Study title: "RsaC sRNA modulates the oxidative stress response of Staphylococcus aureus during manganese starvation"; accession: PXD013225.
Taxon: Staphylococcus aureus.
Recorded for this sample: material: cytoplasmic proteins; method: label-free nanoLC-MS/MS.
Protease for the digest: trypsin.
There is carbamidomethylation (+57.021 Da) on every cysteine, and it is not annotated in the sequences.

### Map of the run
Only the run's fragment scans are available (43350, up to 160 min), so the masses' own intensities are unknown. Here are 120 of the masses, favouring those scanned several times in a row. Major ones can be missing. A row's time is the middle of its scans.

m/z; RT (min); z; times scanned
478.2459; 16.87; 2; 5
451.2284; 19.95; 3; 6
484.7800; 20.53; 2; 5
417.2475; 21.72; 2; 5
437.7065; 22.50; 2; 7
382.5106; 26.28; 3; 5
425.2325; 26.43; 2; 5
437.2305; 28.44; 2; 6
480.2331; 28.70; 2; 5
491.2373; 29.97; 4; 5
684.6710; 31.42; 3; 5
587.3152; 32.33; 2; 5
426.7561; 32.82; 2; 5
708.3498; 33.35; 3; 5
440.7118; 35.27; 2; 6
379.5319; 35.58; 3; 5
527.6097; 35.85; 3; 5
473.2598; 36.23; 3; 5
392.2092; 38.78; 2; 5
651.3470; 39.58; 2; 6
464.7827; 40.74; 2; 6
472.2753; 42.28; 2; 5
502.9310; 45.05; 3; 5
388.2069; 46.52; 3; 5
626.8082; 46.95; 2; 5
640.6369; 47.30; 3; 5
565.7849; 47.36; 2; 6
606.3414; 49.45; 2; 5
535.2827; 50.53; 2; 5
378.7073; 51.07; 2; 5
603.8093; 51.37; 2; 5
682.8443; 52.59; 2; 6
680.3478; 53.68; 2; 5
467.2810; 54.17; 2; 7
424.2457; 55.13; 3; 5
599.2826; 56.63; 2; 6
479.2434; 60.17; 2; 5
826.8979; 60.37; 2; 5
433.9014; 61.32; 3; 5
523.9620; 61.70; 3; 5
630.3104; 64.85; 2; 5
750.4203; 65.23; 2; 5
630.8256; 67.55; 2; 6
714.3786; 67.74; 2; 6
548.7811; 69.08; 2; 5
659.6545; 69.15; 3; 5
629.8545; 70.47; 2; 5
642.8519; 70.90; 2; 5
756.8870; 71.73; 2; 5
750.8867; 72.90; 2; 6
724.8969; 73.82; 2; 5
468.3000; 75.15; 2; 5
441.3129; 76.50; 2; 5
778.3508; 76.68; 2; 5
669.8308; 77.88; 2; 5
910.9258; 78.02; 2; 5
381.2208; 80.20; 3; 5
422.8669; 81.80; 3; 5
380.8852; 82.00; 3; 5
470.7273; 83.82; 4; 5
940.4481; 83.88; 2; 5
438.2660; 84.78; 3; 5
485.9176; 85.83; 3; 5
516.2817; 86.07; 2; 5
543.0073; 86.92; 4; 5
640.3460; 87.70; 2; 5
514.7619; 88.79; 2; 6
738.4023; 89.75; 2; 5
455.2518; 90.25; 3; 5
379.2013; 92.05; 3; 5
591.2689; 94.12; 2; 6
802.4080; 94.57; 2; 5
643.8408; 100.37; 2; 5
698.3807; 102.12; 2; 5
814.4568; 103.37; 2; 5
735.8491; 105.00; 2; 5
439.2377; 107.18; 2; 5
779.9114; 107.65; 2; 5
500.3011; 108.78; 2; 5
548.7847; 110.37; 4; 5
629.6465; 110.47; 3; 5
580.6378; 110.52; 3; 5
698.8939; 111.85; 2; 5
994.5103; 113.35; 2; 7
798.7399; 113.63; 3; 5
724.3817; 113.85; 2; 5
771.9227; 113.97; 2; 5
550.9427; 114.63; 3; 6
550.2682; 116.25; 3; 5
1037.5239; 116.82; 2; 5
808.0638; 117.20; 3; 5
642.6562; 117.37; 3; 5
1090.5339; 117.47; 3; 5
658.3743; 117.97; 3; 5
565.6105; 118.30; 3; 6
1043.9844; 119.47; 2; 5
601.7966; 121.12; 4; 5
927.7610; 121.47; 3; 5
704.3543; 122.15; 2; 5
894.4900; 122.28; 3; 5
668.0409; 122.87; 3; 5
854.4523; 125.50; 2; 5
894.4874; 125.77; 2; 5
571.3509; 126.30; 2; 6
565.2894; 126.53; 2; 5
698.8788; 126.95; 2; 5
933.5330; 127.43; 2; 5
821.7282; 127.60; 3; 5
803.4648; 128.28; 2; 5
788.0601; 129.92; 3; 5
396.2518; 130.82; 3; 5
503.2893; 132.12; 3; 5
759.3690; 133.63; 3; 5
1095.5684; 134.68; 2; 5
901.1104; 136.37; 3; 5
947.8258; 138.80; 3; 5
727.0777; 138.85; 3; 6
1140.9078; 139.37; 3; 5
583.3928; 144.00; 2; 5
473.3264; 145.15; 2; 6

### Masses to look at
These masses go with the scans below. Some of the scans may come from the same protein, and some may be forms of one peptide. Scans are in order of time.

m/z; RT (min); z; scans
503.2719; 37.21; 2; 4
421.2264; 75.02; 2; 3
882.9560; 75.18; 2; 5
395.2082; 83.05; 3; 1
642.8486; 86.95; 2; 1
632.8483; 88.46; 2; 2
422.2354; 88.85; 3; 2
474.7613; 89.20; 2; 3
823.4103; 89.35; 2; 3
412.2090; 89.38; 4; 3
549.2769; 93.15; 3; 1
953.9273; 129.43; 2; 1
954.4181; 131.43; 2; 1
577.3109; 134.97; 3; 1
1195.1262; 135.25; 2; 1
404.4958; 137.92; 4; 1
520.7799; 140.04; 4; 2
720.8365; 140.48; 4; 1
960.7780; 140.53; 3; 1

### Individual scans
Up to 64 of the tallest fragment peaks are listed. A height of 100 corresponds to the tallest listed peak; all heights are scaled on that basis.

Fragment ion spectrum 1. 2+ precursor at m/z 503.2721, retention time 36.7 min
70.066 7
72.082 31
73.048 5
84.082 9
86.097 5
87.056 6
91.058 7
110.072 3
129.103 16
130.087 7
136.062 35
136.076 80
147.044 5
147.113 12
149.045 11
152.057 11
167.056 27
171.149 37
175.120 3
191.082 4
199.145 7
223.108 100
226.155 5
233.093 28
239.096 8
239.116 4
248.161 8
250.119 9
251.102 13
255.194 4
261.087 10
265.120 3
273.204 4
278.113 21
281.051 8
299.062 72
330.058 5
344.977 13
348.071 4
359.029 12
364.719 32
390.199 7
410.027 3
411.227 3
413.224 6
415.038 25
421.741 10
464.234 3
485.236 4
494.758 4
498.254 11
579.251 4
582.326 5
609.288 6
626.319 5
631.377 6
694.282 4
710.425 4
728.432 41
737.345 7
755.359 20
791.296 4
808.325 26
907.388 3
Candidate: YNPKINEK (prob. 0.99)
Source protein: Probable glycine dehydrogenase (decarboxylating) subunit 2 (gcvPB, P64219)
Fragment ions: imm. P = 70.066, imm. K-NH3 = 84.082, imm. L/I = 86.097, imm. N = 87.056, y1-H2O = 129.103, y1-NH3 = 130.087, imm. Y = 136.076, y1 = 147.113, a2 = 250.119, b2-NH3 = 261.087, b2 = 278.113, y6 2+ = 364.719, y3 = 390.199, y7-NH3 2+ = 413.224, y7 2+ = 421.741, precursor-NH3 2+ = 494.758, int PKINE = 582.326, y5 = 631.377, y6-H2O = 710.425, y6 = 728.432

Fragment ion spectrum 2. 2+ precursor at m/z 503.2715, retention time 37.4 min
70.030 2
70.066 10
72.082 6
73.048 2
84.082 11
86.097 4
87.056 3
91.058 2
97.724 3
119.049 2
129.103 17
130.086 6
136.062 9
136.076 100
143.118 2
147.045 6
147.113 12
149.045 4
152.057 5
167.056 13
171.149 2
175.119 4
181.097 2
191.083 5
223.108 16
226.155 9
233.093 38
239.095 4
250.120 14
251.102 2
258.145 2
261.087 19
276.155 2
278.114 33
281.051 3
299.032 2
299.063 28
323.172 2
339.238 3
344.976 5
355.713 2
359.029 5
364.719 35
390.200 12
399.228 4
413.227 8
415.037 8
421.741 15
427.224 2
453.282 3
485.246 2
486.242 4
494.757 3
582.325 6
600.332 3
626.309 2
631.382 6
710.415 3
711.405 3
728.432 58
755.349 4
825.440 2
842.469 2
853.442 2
Same precursor as scan 1. Recurring here: scan 1's b2, y1, y3, y5, y6, y6 2+ and y7 2+.
Candidate: YNPKINEK (prob. 0.99)
Source protein: Probable glycine dehydrogenase (decarboxylating) subunit 2 (gcvPB, P64219)
Fragment ions: imm. P = 70.066, imm. K-NH3 = 84.082, imm. L/I = 86.097, imm. N = 87.056, y1-H2O = 129.103, y1-NH3 = 130.086, imm. Y = 136.076, y1 = 147.113, int PK = 226.155, a2 = 250.120, y2-H2O = 258.145, b2-NH3 = 261.087, y2 = 276.155, b2 = 278.114, int PKI = 339.238, y6-H2O 2+ = 355.713, y6 2+ = 364.719, y3 = 390.200, y7-NH3 2+ = 413.227, y7 2+ = 421.741, int NPKI = 453.282, precursor-NH3 2+ = 494.757, int PKINE = 582.325, y5 = 631.382, y6-H2O = 710.415, y6-NH3 = 711.405, y6 = 728.432, y7 = 842.469

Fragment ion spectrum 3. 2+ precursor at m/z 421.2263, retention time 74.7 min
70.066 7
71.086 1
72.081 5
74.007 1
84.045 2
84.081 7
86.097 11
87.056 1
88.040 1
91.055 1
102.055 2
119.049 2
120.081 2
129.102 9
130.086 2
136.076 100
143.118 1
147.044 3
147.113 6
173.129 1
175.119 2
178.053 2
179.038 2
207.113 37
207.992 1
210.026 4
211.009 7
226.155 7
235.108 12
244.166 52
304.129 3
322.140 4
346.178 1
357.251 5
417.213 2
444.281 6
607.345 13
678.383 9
Candidate: YAYSLPK (prob. 0.99)
Source protein: Probable glycine dehydrogenase (decarboxylating) subunit 2 (gcvPB, P64219)
Fragment ions: imm. P = 70.066, imm. K-NH3 = 84.081, imm. L/I = 86.097, y1-H2O = 129.102, y1-NH3 = 130.086, imm. Y = 136.076, y1 = 147.113, a2 = 207.113, y2-H2O = 226.155, b2 = 235.108, y2 = 244.166, int AYS-H2O = 304.129, int AYS = 322.140, y3 = 357.251, y4 = 444.281, y5 = 607.345, y6 = 678.383

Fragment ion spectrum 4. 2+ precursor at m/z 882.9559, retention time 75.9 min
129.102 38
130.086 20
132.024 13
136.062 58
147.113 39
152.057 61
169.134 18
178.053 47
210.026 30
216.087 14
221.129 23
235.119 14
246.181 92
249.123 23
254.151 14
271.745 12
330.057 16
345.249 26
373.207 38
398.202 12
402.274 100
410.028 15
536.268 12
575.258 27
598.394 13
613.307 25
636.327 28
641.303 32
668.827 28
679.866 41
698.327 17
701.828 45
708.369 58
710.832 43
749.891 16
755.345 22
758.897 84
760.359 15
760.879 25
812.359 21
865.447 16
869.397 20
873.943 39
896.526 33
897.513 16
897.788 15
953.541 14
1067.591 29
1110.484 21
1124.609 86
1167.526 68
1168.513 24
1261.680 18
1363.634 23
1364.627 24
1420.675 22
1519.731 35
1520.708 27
Candidate: TFTGPHGGGGPGSGPVGVVK (prob. 0.99)
Source protein: Probable glycine dehydrogenase (decarboxylating) subunit 2 (gcvPB, P64219)
Fragment ions: y1-H2O = 129.102, y1-NH3 = 130.086, y1 = 147.113, a2 = 221.129, int PH = 235.119, y2 = 246.181, b2 = 249.123, int GPV = 254.151, y3 = 345.249, y4 = 402.274, b14-H2O 2+ = 575.258, y6 = 598.394, a6 = 613.307, b6 = 641.303, y16 2+ = 679.866, b7 = 698.327, b17-H2O 2+ = 701.828, y17 2+ = 708.369, b17 2+ = 710.832, y18-H2O 2+ = 749.891, b8 = 755.345, y18 2+ = 758.897, b18 2+ = 760.359, b9 = 812.359, b10 = 869.397, precursor-H2O 2+ = 873.943, y10 = 896.526, y11 = 953.541, y13 = 1067.591, b13 = 1110.484, y14 = 1124.609, b14 = 1167.526, y15 = 1261.680, b16 = 1363.634, b16 isotope = 1364.627, b17 = 1420.675, b18 = 1519.731

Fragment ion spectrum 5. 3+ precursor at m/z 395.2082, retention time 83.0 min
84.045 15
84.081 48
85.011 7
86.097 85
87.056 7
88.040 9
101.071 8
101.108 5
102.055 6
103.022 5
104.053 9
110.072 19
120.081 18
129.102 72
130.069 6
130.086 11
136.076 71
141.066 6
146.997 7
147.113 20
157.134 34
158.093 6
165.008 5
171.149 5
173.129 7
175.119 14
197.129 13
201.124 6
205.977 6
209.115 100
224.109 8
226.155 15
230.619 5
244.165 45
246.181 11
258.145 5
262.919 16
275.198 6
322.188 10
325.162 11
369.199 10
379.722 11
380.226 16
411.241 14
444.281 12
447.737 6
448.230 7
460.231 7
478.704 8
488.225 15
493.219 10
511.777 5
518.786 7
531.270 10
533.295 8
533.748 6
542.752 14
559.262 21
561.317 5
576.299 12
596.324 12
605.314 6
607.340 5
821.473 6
Compared with scan 3, the neutral mass is about 342.16 Da heavier. Recurring here: that scan's y1, y2, y4 and y5.
Candidate: EGRYAYSLPK (prob. 0.90)
Source protein: Probable glycine dehydrogenase (decarboxylating) subunit 2 (gcvPB, P64219)
Fragment ions: imm. E-H2O = 84.045, imm. K-NH3 = 84.081, imm. L/I = 86.097, imm. K = 101.108, a1 = 102.055, y1-H2O = 129.102, y1-NH3 = 130.086, imm. Y = 136.076, y1 = 147.113, y2-H2O = 226.155, y2 = 244.165, b3-H2O = 325.162, y4 = 444.281, int GRYA = 448.230, b4-H2O = 488.225, y9-H2O 2+ = 518.786, b5-H2O = 559.262, y5 = 607.340

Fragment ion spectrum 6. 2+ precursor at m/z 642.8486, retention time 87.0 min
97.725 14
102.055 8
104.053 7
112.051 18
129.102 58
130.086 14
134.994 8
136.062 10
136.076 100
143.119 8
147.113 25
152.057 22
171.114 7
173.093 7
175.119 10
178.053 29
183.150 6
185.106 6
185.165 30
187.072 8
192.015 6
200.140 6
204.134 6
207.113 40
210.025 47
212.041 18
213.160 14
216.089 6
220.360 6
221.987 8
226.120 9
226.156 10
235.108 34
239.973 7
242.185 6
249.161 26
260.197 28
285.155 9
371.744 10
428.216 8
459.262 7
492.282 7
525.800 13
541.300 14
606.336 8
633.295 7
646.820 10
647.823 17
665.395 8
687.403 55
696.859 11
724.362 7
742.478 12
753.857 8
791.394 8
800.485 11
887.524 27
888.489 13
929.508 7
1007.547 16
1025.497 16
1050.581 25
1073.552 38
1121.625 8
Against scan 3, the neutral mass is about 443.24 Da heavier. Shared peaks include scan 3's b2 and y1. Moved by the same mass: that scan's y2 to 687.403 (y6 here), y3 to 800.485 (y7 here), y4 to 887.524 (y8 here), y5 to 1050.581 (y9 here), y6 to 1121.625 (y10 here).
Candidate: YAYSLPKSDIK (prob. 0.99)
Source protein: Probable glycine dehydrogenase (decarboxylating) subunit 2 (gcvPB, P64219)
Fragment ions: y1-H2O = 129.102, y1-NH3 = 130.086, imm. Y = 136.076, y1 = 147.113, a2 = 207.113, b2 = 235.108, y2-H2O = 242.185, y2 = 260.197, int PKSD = 428.216, y9 2+ = 525.800, int PKSDI = 541.300, y6 = 687.403, y7 = 800.485, y8 = 887.524, b9 = 1025.497, y9 = 1050.581, y10 = 1121.625

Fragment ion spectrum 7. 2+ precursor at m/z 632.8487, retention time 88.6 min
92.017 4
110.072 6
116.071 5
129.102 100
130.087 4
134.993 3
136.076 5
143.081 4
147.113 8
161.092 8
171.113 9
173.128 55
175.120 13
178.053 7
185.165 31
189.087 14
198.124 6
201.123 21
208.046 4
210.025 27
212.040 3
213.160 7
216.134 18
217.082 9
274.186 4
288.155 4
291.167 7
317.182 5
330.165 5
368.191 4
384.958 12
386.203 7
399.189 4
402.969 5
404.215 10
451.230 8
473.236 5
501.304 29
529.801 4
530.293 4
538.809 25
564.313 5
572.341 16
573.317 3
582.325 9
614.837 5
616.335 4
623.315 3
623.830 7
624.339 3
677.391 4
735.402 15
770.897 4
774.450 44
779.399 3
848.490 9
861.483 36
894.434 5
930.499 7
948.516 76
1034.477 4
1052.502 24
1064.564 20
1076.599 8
Candidate: TSKSSPLIFER (prob. 0.99)
Source protein: Probable glycine dehydrogenase (decarboxylating) subunit 2 (gcvPB, P64219)
Fragment ions: a2 = 161.092, y1 = 175.120, b2 = 189.087, b3 = 317.182, b4-H2O = 386.203, b4 = 404.215, y3 = 451.230, b5-H2O = 473.236, y9-H2O 2+ = 529.801, y9-NH3 2+ = 530.293, y9 2+ = 538.809, y4 = 564.313, y10-H2O 2+ = 573.317, y10 2+ = 582.325, precursor-NH3 2+ = 624.339, y6 = 774.450, y7 = 861.483, y8-H2O = 930.499, y8 = 948.516

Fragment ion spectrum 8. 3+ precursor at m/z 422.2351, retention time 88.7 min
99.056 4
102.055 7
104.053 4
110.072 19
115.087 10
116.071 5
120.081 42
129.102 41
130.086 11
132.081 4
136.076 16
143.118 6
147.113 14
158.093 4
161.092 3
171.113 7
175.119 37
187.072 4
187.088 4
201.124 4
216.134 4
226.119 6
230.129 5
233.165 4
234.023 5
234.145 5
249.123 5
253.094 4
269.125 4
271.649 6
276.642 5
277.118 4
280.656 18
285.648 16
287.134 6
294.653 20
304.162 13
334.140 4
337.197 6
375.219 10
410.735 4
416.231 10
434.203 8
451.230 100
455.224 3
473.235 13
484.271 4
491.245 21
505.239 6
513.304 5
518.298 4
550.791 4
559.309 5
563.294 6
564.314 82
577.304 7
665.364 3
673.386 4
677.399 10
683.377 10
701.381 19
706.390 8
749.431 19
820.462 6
The same neutral mass as scan 7, in a different charge state and at about the same time. Shared peaks include scan 7's y1, y3 and y4.
Candidate: TSKSSPLIFER (prob. 0.99)
Source protein: Probable glycine dehydrogenase (decarboxylating) subunit 2 (gcvPB, P64219)
Fragment ions: imm. E = 102.055, imm. F = 120.081, y1-NH3 = 158.093, a2 = 161.092, y1 = 175.119, int SK = 216.134, y3 2+ = 226.119, int FE-CO = 249.123, int FE = 277.118, b6-H2O 2+ = 285.648, y2-NH3 = 287.134, b6 2+ = 294.653, y2 = 304.162, precursor-H2O 3+ = 416.231, y3-NH3 = 434.203, y3 = 451.230, b5-H2O = 473.235, b5 = 491.245, y4 = 564.314, a7 = 673.386, y5 = 677.399, b7-H2O = 683.377, b7 = 701.381

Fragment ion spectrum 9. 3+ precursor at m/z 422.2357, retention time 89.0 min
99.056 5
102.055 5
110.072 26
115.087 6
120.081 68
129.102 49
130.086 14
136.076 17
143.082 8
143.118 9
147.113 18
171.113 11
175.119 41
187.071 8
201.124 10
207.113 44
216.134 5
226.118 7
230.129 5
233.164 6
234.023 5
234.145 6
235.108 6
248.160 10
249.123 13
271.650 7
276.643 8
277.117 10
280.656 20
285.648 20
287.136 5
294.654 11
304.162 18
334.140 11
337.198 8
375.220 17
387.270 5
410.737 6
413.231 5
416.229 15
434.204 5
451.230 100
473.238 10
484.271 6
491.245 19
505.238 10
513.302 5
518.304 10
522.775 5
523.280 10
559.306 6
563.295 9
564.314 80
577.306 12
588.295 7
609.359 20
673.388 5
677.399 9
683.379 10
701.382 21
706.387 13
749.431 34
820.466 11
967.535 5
The same precursor as scan 8 and at about the same time. The peaks in common include that scan's b6 2+, b7, y1, y2, y3, y3 2+, y4 and y5.
Candidate: TSKSSPLIFER (prob. 0.99)
Source protein: Probable glycine dehydrogenase (decarboxylating) subunit 2 (gcvPB, P64219)
Fragment ions: imm. E = 102.055, imm. F = 120.081, y1 = 175.119, int SK = 216.134, y3 2+ = 226.118, int FE-CO = 249.123, int FE = 277.117, b6-H2O 2+ = 285.648, y2-NH3 = 287.136, b6 2+ = 294.654, y2 = 304.162, precursor-H2O 3+ = 416.229, y3-NH3 = 434.204, y3 = 451.230, b5-H2O = 473.238, b5 = 491.245, y4 = 564.314, b6 = 588.295, a7 = 673.388, y5 = 677.399, b7-H2O = 683.379, b7 = 701.382

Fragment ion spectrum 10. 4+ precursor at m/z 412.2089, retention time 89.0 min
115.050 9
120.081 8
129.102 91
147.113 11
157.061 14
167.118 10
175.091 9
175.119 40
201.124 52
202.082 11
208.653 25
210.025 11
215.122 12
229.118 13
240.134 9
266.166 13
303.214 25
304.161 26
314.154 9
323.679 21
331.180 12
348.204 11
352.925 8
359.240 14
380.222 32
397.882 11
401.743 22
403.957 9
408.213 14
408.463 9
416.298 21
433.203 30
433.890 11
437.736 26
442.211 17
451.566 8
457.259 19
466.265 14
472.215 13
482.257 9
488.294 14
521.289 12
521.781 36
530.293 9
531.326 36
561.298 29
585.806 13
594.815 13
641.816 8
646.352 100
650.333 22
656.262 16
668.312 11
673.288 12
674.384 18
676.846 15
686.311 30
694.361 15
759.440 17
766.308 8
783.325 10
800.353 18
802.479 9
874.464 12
Candidate: SNERGEVDIDDLKR (prob. 0.99)
Source protein: Probable glycine dehydrogenase (decarboxylating) subunit 2 (gcvPB, P64219)
Fragment ions: y1 = 175.119, b2 = 202.082, y3 2+ = 208.653, y4 2+ = 266.166, y2 = 303.214, y5 2+ = 323.679, y6 2+ = 380.222, y3 = 416.298, y7 2+ = 437.736, int ERGE = 472.215, y12 3+ = 482.257, y4 = 531.326, y5 = 646.352, b6-NH3 = 656.262, b6 = 673.288, y6 = 759.440, y7 = 874.464

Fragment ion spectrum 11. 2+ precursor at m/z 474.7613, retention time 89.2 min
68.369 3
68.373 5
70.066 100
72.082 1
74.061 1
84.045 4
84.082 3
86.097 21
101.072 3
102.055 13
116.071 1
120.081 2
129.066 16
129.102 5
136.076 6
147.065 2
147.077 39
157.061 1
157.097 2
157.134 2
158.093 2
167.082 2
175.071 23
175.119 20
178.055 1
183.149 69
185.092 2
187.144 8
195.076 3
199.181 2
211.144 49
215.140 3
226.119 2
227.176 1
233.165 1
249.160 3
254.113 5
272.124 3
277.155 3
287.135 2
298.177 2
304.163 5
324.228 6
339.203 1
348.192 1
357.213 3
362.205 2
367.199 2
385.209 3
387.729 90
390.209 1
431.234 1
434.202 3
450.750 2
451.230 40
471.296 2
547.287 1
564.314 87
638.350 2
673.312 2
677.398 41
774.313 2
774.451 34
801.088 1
Relative to scan 7, this peptide measures about 316.17 Da lighter. The peaks in common include scan 7's y1, y3, y4 and y6.
Candidate: SSPLIFER (prob. 0.99)
Source protein: Probable glycine dehydrogenase (decarboxylating) subunit 2 (gcvPB, P64219)
Fragment ions: imm. P = 70.066, imm. E-H2O = 84.045, imm. L/I = 86.097, imm. E = 102.055, imm. F = 120.081, a2 = 147.077, b2-H2O = 157.061, int SP-CO = 157.097, y1-NH3 = 158.093, int SP-H2O = 167.082, b2 = 175.071, y1 = 175.119, int PL-CO = 183.149, int SP = 185.092, int LI-CO = 199.181, int PL = 211.144, int LI = 227.176, b3-H2O = 254.113, b3 = 272.124, y2-NH3 = 287.135, int SPL = 298.177, y2 = 304.163, int PLI = 324.228, y5 2+ = 339.203, a4 = 357.213, b4-H2O = 367.199, b4 = 385.209, y6 2+ = 387.729, y3-NH3 = 434.202, y3 = 451.230, int PLIF = 471.296, y4-NH3 = 547.287, y4 = 564.314, y5 = 677.398, y6 = 774.451

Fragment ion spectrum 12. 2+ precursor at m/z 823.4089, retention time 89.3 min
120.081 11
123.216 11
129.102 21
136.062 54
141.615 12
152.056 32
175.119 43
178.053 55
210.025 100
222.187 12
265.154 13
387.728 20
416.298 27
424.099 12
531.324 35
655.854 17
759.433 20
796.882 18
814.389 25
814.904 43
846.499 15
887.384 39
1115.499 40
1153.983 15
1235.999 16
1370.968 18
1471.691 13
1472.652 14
The same neutral mass as scan 10, at another charge and at about the same time. The peaks in common include scan 10's y1, y3, y4 and y6.
Candidate: SNERGEVDIDDLKR (prob. 0.90)
Source protein: Probable glycine dehydrogenase (decarboxylating) subunit 2 (gcvPB, P64219)
Fragment ions: y1 = 175.119, y3 = 416.298, y4 = 531.324, y6 = 759.433, precursor-NH3 2+ = 814.904, b8 = 887.384, b10 = 1115.499, b13 = 1471.691

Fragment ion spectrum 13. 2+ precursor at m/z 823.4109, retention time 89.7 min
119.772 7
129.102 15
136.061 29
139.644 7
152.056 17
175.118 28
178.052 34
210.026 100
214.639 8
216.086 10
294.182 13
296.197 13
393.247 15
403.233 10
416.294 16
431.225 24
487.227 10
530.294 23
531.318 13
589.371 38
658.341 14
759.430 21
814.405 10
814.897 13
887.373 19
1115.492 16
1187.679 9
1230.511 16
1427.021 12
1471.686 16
Same neutral mass as scan 10, in a different charge state. Recurring here: that scan's y1, y3, y4 and y6.
Candidate: SNERGEVDIDDLKR (prob. 0.90)
Source protein: Probable glycine dehydrogenase (decarboxylating) subunit 2 (gcvPB, P64219)
Fragment ions: y1 = 175.118, y3 = 416.294, b4 = 487.227, y4 = 531.318, y11 2+ = 658.341, y6 = 759.430, precursor-H2O 2+ = 814.405, precursor-NH3 2+ = 814.897, b8 = 887.373, b10 = 1115.492, b11 = 1230.511, b13 = 1471.686

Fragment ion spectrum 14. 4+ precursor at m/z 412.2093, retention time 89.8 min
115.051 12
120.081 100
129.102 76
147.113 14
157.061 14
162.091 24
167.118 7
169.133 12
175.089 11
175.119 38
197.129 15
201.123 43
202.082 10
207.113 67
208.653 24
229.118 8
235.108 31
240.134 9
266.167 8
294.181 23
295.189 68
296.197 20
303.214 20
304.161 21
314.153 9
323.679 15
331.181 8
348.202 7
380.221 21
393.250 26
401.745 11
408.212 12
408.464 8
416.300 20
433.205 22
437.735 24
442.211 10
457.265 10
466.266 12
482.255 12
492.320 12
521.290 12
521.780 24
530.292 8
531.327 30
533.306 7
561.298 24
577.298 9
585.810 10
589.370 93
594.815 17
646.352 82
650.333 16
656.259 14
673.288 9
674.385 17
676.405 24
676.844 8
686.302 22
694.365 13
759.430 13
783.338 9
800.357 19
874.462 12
Same neutral mass as scan 13, at another charge and at about the same time. The peaks in common include that scan's y1, y3, y4 and y6.
Candidate: SNERGEVDIDDLKR (prob. 0.99)
Source protein: Probable glycine dehydrogenase (decarboxylating) subunit 2 (gcvPB, P64219)
Fragment ions: y1 = 175.119, b2 = 202.082, y3 2+ = 208.653, b4-H2O 2+ = 235.108, y4 2+ = 266.167, y2 = 303.214, y5 2+ = 323.679, y6 2+ = 380.221, y3 = 416.300, y7 2+ = 437.735, y12 3+ = 482.255, y4 = 531.327, y5 = 646.352, b6-NH3 = 656.259, b6 = 673.288, y6 = 759.430, y7 = 874.462

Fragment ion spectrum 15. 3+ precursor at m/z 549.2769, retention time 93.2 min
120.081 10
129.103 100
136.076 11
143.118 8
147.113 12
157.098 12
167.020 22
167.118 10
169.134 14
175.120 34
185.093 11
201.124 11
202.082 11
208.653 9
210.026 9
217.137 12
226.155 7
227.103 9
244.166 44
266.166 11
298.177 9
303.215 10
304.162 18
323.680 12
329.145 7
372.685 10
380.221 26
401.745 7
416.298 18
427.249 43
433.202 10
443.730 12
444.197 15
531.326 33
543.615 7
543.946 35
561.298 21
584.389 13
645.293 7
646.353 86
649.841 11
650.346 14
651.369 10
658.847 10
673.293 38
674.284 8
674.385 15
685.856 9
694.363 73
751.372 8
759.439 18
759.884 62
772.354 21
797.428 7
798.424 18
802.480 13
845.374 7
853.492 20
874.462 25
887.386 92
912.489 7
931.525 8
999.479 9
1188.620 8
Same neutral mass as scan 14, at another charge, but 3 min later. Recurring here: scan 14's y3 2+, y4, y4 2+, y5, y5 2+, y6, y6 2+ and y7.
Candidate: SNERGEVDIDDLKR (prob. 0.99)
Source protein: Probable glycine dehydrogenase (decarboxylating) subunit 2 (gcvPB, P64219)
Fragment ions: y1 = 175.120, b2 = 202.082, y3 2+ = 208.653, y4 2+ = 266.166, y2 = 303.215, y5 2+ = 323.680, y6 2+ = 380.221, y3 = 416.298, b8 2+ = 444.197, y4 = 531.326, a6 = 645.293, y5 = 646.353, y11-NH3 2+ = 649.841, y11-NH3 2+ isotope = 650.346, b6 = 673.293, y6 = 759.439, b7 = 772.354, y7 = 874.462, b8 = 887.386

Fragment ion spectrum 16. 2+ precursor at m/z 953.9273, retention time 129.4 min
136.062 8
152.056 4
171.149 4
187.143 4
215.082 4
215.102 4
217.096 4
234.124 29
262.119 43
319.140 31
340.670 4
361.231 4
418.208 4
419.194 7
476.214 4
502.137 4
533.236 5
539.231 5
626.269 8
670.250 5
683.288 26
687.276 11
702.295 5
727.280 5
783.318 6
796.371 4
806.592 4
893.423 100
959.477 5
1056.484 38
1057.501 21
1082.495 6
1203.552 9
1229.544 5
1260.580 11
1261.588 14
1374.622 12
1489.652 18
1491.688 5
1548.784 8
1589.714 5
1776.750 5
Candidate: NFGVDNGFYPLGSCTMK (prob. 0.99)
Source protein: Probable glycine dehydrogenase (decarboxylating) subunit 2 (gcvPB, P64219)
Fragment ions: int VD = 215.102, a2 = 234.124, b2 = 262.119, b3 = 319.140, b4 = 418.208, int FGVD = 419.194, b5 = 533.236, y4 = 539.231, y5 = 626.269, y6 = 683.288, b7-NH3 = 687.276, y7 = 796.371, y8 = 893.423, y9 = 1056.484, y10 = 1203.552, y11 = 1260.580, y11 isotope = 1261.588, y12 = 1374.622, y13 = 1489.652

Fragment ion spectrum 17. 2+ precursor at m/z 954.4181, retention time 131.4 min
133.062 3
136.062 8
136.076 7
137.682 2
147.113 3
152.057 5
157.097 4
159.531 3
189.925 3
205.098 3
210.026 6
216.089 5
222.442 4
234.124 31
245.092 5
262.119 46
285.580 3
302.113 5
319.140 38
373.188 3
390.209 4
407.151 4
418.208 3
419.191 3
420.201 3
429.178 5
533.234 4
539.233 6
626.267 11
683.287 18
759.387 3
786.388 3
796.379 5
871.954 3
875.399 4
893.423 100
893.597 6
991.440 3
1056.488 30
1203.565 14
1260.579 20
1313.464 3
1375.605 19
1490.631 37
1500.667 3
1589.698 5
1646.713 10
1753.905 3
Compared with scan 16, this peptide measures about 0.98 Da heavier. Recurring here: that scan's y4, y5, y6, y7, y8, y9, y10 and y11. Shifted by that mass: scan 16's y12 to 1375.605, y13 to 1490.631.
Candidate: NFGVDN[Deamidated]GFYPLGSCTMK (prob. 0.99)
Source protein: Probable glycine dehydrogenase (decarboxylating) subunit 2 (gcvPB, P64219)
Fragment ions: imm. Y = 136.076, y1 = 147.113, int GV = 157.097, int FG = 205.098, a2 = 234.124, b2-NH3 = 245.092, b2 = 262.119, b3-NH3 = 302.113, b3 = 319.140, b4 = 418.208, int FGVD = 419.191, b5 = 533.234, y4 = 539.233, y5 = 626.267, y6 = 683.287, y7 = 796.379, y8 = 893.423, y9 = 1056.488, y10 = 1203.565, y11 = 1260.579, y12 = 1375.605, y13 = 1490.631, y14 = 1589.698, y15 = 1646.713

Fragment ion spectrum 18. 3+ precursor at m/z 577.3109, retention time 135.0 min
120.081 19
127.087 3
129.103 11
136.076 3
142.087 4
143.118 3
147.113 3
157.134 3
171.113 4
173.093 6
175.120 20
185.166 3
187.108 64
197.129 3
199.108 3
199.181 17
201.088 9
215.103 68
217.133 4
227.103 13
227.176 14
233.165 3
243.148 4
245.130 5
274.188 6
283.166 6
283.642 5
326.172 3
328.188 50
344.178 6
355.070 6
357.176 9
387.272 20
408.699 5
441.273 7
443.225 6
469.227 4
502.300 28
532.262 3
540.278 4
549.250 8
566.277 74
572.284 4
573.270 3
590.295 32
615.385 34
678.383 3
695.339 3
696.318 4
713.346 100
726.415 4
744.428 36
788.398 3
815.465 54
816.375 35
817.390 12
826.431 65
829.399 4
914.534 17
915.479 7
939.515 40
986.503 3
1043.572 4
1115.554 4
Candidate: NKAEFPEVAELDLVR (prob. 0.99)
Source protein: Probable glycine dehydrogenase (decarboxylating) subunit 2 (gcvPB, P64219)
Fragment ions: imm. F = 120.081, y1 = 175.120, b2 = 243.148, y2 = 274.188, int PEV = 326.172, int DLV = 328.188, b6 2+ = 344.178, y3 = 387.272, b7 2+ = 408.699, int LDLV = 441.273, b4 = 443.225, y4 = 502.300, b5-H2O = 572.284, b5-NH3 = 573.270, b5 = 590.295, y5 = 615.385, y6-H2O = 726.415, y6 = 744.428, y7 = 815.465, y8 = 914.534, b9 = 986.503, y9 = 1043.572

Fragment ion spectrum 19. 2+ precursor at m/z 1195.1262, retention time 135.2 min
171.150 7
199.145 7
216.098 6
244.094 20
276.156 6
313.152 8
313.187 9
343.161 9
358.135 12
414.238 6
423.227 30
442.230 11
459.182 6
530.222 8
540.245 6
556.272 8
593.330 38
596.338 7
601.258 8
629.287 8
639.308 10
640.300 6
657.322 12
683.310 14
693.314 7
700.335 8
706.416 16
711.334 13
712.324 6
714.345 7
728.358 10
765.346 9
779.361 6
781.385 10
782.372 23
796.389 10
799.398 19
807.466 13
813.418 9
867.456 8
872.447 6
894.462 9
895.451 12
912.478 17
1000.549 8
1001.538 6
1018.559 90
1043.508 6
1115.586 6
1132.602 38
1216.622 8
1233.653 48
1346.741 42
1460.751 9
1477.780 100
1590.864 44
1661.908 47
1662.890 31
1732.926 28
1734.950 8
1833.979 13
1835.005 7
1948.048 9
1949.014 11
Candidate: VVNENTAAIMLTNPNTLGIFEK (prob. 0.99)
Source protein: Probable glycine dehydrogenase (decarboxylating) subunit 2 (gcvPB, P64219)
Fragment ions: a2 = 171.150, b2 = 199.145, int NT = 216.098, int NE = 244.094, y2 = 276.156, int TNP = 313.152, b3 = 313.187, int VNE = 343.161, int NEN = 358.135, a4 = 414.238, y3 = 423.227, b4 = 442.230, int NENT = 459.182, b5 = 556.272, y5 = 593.330, int PNTLGI = 596.338, b6-H2O = 639.308, b6-NH3 = 640.300, b6 = 657.322, y6 = 706.416, b7-NH3 = 711.334, b7 = 728.358, b8-H2O = 781.385, b8-NH3 = 782.372, b8 = 799.398, y7 = 807.466, b9-H2O = 894.462, b9-NH3 = 895.451, b9 = 912.478, y9-H2O = 1000.549, y9-NH3 = 1001.538, y9 = 1018.559, b10 = 1043.508, y10-NH3 = 1115.586, y10 = 1132.602, y11-NH3 = 1216.622, y11 = 1233.653, y12 = 1346.741, y13-NH3 = 1460.751, y13 = 1477.780, y14 = 1590.864, y15 = 1661.908, y16 = 1732.926, y17 = 1833.979, y18 = 1948.048, b19-H2O = 1949.014

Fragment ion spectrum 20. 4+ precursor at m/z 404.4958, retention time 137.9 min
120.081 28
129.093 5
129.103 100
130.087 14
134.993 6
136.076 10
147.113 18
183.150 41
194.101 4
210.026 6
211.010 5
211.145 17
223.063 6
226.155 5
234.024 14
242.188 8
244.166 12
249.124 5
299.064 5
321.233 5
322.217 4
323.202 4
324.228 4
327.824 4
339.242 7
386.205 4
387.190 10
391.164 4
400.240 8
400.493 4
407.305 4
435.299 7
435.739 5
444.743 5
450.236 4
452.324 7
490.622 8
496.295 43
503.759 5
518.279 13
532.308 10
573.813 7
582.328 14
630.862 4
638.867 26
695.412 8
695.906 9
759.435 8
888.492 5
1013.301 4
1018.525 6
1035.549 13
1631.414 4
Candidate: KPILKFENLKQEK (prob. 0.99)
Source protein: Probable glycine dehydrogenase (decarboxylating) subunit 2 (gcvPB, P64219)
Fragment ions: imm. F = 120.081, y1-H2O = 129.103, y1-NH3 = 130.087, y1 = 147.113, int PI-CO = 183.150, y3-NH3 2+ = 194.101, int PI = 211.145, b2 = 226.155, int LK = 242.188, b3-H2O = 321.233, b3-NH3 = 322.217, y5 2+ = 323.202, int PIL = 324.228, b3 = 339.242, y3-H2O = 386.205, y3-NH3 = 387.190, int FEN = 391.164, precursor-NH3 4+ = 400.240, precursor-NH3 4+ isotope = 400.493, b4-NH3 = 435.299, y7-H2O 2+ = 435.739, y7 2+ = 444.743, b4 = 452.324, y12 3+ = 496.295, y8 2+ = 518.279, y4 = 532.308, y9-NH3 2+ = 573.813, y9 2+ = 582.328, y10 2+ = 638.867, y11 2+ = 695.412, y6 = 759.435, y7 = 888.492, y8-NH3 = 1018.525, y8 = 1035.549

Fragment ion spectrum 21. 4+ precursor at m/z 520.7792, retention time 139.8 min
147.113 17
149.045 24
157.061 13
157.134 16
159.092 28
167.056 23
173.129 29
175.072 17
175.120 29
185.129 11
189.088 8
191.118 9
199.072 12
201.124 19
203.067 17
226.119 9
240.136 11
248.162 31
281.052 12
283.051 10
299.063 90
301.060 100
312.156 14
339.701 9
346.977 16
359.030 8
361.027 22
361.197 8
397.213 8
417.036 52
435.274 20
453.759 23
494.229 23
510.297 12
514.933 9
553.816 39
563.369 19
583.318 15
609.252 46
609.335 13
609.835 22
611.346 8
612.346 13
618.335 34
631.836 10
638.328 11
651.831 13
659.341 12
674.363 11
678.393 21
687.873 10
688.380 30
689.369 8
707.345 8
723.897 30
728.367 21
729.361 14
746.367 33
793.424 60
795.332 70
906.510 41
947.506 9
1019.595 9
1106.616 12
Candidate: SDIKTNSVESLLDDKFIR (prob. 0.99)
Source protein: Probable glycine dehydrogenase (decarboxylating) subunit 2 (gcvPB, P64219)
Fragment ions: a2 = 175.072, y1 = 175.120, b2 = 203.067, y5 2+ = 339.701, y6 2+ = 397.213, y3 = 435.274, y7 2+ = 453.759, y8 2+ = 510.297, y9 2+ = 553.816, y4 = 563.369, y10-H2O 2+ = 609.335, y10 2+ = 618.335, b6 = 659.341, y5 = 678.393, b7-H2O = 728.367, b7 = 746.367, y6 = 793.424, y7 = 906.510, y8 = 1019.595, y9 = 1106.616

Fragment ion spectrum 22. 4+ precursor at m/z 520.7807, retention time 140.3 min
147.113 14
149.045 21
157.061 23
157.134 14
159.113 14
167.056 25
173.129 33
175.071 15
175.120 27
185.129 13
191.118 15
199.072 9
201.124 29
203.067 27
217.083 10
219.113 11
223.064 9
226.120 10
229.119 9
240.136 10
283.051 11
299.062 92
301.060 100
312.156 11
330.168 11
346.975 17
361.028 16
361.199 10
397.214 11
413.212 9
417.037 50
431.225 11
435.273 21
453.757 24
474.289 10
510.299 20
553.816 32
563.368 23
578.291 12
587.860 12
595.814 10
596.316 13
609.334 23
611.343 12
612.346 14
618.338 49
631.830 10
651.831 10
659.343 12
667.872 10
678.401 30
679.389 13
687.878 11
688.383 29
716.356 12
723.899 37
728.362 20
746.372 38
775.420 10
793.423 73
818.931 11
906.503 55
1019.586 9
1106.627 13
Same precursor as scan 21 and at about the same time. Shared peaks include that scan's y6 2+, y7, y7 2+, y8, y8 2+, y9, y9 2+ and y10 2+.
Candidate: SDIKTNSVESLLDDKFIR (prob. 0.99)
Source protein: Probable glycine dehydrogenase (decarboxylating) subunit 2 (gcvPB, P64219)
Fragment ions: int SL-CO = 173.129, a2 = 175.071, y1 = 175.120, int ES-H2O = 199.072, int SL = 201.124, b2 = 203.067, int ES = 217.083, int DI = 229.119, b6 2+ = 330.168, y6 2+ = 397.214, int KTNS = 431.225, y3 = 435.273, y7 2+ = 453.757, y8 2+ = 510.299, y9 2+ = 553.816, y4 = 563.368, y10-H2O 2+ = 609.334, y10 2+ = 618.338, b6 = 659.343, y11 2+ = 667.872, y5 = 678.401, b7-H2O = 728.362, b7 = 746.372, y6-H2O = 775.420, y6 = 793.423, y14 2+ = 818.931, y7 = 906.503, y8 = 1019.586, y9 = 1106.627

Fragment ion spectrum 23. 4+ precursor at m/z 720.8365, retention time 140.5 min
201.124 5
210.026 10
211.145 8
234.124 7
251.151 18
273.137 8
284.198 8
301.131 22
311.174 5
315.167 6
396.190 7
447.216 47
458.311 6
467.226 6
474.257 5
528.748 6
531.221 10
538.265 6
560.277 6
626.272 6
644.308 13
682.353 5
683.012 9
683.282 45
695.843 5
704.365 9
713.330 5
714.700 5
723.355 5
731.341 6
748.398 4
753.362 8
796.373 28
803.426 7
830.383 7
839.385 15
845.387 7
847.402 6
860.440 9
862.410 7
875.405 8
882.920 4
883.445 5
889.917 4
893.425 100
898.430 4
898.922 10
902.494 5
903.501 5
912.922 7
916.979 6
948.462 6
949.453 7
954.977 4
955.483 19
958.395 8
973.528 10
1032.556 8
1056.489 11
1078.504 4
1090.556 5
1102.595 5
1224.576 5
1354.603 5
Compared with scan 17, this peptide measures about 972.50 Da heavier. The peaks in common include that scan's y5, y6, y7, y8 and y9.
Candidate: HYTELSNKNFGVDN[Deamidated]GFYPLGSCTMK (prob. 0.65); alternatively HYTELSNKNFGVDNGFYPLGSCTMK selected as M+1 (prob. 0.20)
Source protein: Probable glycine dehydrogenase (decarboxylating) subunit 2 (gcvPB, P64219)
Fragment ions (best match): int LS = 201.124, int PL = 211.145, a2 = 273.137, b2 = 301.131, int LSN = 315.167, y8 2+ = 447.216, y9 2+ = 528.748, b4 = 531.221, y5 = 626.272, b5 = 644.308, y6 = 683.282, b12 2+ = 695.843, b6-H2O = 713.330, b6 = 731.341, b13 2+ = 753.362, y7 = 796.373, b15-H2O 2+ = 830.383, b15 2+ = 839.385, b7 = 845.387, y8-H2O = 875.405, y8 = 893.425, b16 2+ = 912.922, y9 = 1056.489

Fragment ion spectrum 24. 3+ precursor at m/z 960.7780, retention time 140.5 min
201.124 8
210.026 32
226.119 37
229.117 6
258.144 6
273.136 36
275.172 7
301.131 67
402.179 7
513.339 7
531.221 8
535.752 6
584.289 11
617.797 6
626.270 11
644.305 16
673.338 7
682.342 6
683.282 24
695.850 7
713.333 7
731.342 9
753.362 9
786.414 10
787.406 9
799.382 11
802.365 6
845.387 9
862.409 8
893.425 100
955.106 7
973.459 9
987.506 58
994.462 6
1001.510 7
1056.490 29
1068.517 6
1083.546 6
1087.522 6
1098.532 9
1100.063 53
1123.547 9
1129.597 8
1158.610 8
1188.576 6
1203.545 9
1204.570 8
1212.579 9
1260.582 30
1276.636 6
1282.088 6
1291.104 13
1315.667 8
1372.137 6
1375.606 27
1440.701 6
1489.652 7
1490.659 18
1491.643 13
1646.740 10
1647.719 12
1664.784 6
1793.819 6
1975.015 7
Relative to scan 17, this peptide measures about 972.49 Da heavier. Recurring here: scan 17's y6, y8, y9, y10, y11, y12, y13 and y15.
Candidate: HYTELSNKNFGVDN[Deamidated]GFYPLGSCTMK (prob. 0.85); alternatively HYTELSNKNFGVDNGFYPLGSCTMK selected as M+1 (prob. 0.05)
Source protein: Probable glycine dehydrogenase (decarboxylating) subunit 2 (gcvPB, P64219)
Fragment ions (best match): int LS = 201.124, int LGS = 258.144, a2 = 273.136, b2 = 301.131, b3 = 402.179, b4 = 531.221, b9-NH3 2+ = 535.752, b10 2+ = 617.797, y5 = 626.270, b5 = 644.305, y6 = 683.282, b12 2+ = 695.850, b6-H2O = 713.333, b6 = 731.342, b13 2+ = 753.362, b14-NH3 2+ = 802.365, b7 = 845.387, y8 = 893.425, precursor-NH3 3+ = 955.106, b8 = 973.459, b17 2+ = 994.462, y9 = 1056.490, b9 = 1087.522, y10 = 1203.545, y11 = 1260.582, y23-NH3 2+ = 1282.088, y24 2+ = 1372.137, y12 = 1375.606, y13 = 1490.659, y15 = 1646.740, y16 = 1793.819

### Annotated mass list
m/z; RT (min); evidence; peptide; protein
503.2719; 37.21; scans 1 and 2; YNPKINEK; gcvPB
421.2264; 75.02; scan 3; YAYSLPK; gcvPB
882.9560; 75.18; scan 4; TFTGPHGGGGPGSGPVGVVK; gcvPB
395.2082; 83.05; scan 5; EGRYAYSLPK; gcvPB
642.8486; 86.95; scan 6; YAYSLPKSDIK; gcvPB
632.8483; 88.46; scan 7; TSKSSPLIFER; gcvPB
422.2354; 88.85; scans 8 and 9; TSKSSPLIFER; gcvPB
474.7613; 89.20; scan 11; SSPLIFER; gcvPB
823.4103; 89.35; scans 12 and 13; SNERGEVDIDDLKR; gcvPB
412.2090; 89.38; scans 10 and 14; SNERGEVDIDDLKR; gcvPB
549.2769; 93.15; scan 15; SNERGEVDIDDLKR; gcvPB
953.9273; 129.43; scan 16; NFGVDNGFYPLGSCTMK; gcvPB
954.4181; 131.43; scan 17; NFGVDN[Deamidated]GFYPLGSCTMK; gcvPB
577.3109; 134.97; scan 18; NKAEFPEVAELDLVR; gcvPB
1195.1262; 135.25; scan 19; VVNENTAAIMLTNPNTLGIFEK; gcvPB
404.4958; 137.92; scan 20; KPILKFENLKQEK; gcvPB
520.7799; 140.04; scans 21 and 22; SDIKTNSVESLLDDKFIR; gcvPB
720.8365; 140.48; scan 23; HYTELSNKNFGVDN[Deamidated]GFYPLGSCTMK (uncertain); gcvPB
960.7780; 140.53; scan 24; HYTELSNKNFGVDN[Deamidated]GFYPLGSCTMK; gcvPB

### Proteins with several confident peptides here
- Scans 1, 2, 3, 4, 5, 6, 7, 8, 9, 10, 11, 12, 13, 14, 15, 16, 17, 18, 19, 20, 21, 22, 23 and 24: 14 peptides of Probable glycine dehydrogenase (decarboxylating) subunit 2 (gcvPB, P64219). These scans cover residues 2-12, 15-42, 44-91, 192-227, 274-293 and 478-490 of its 490 residues.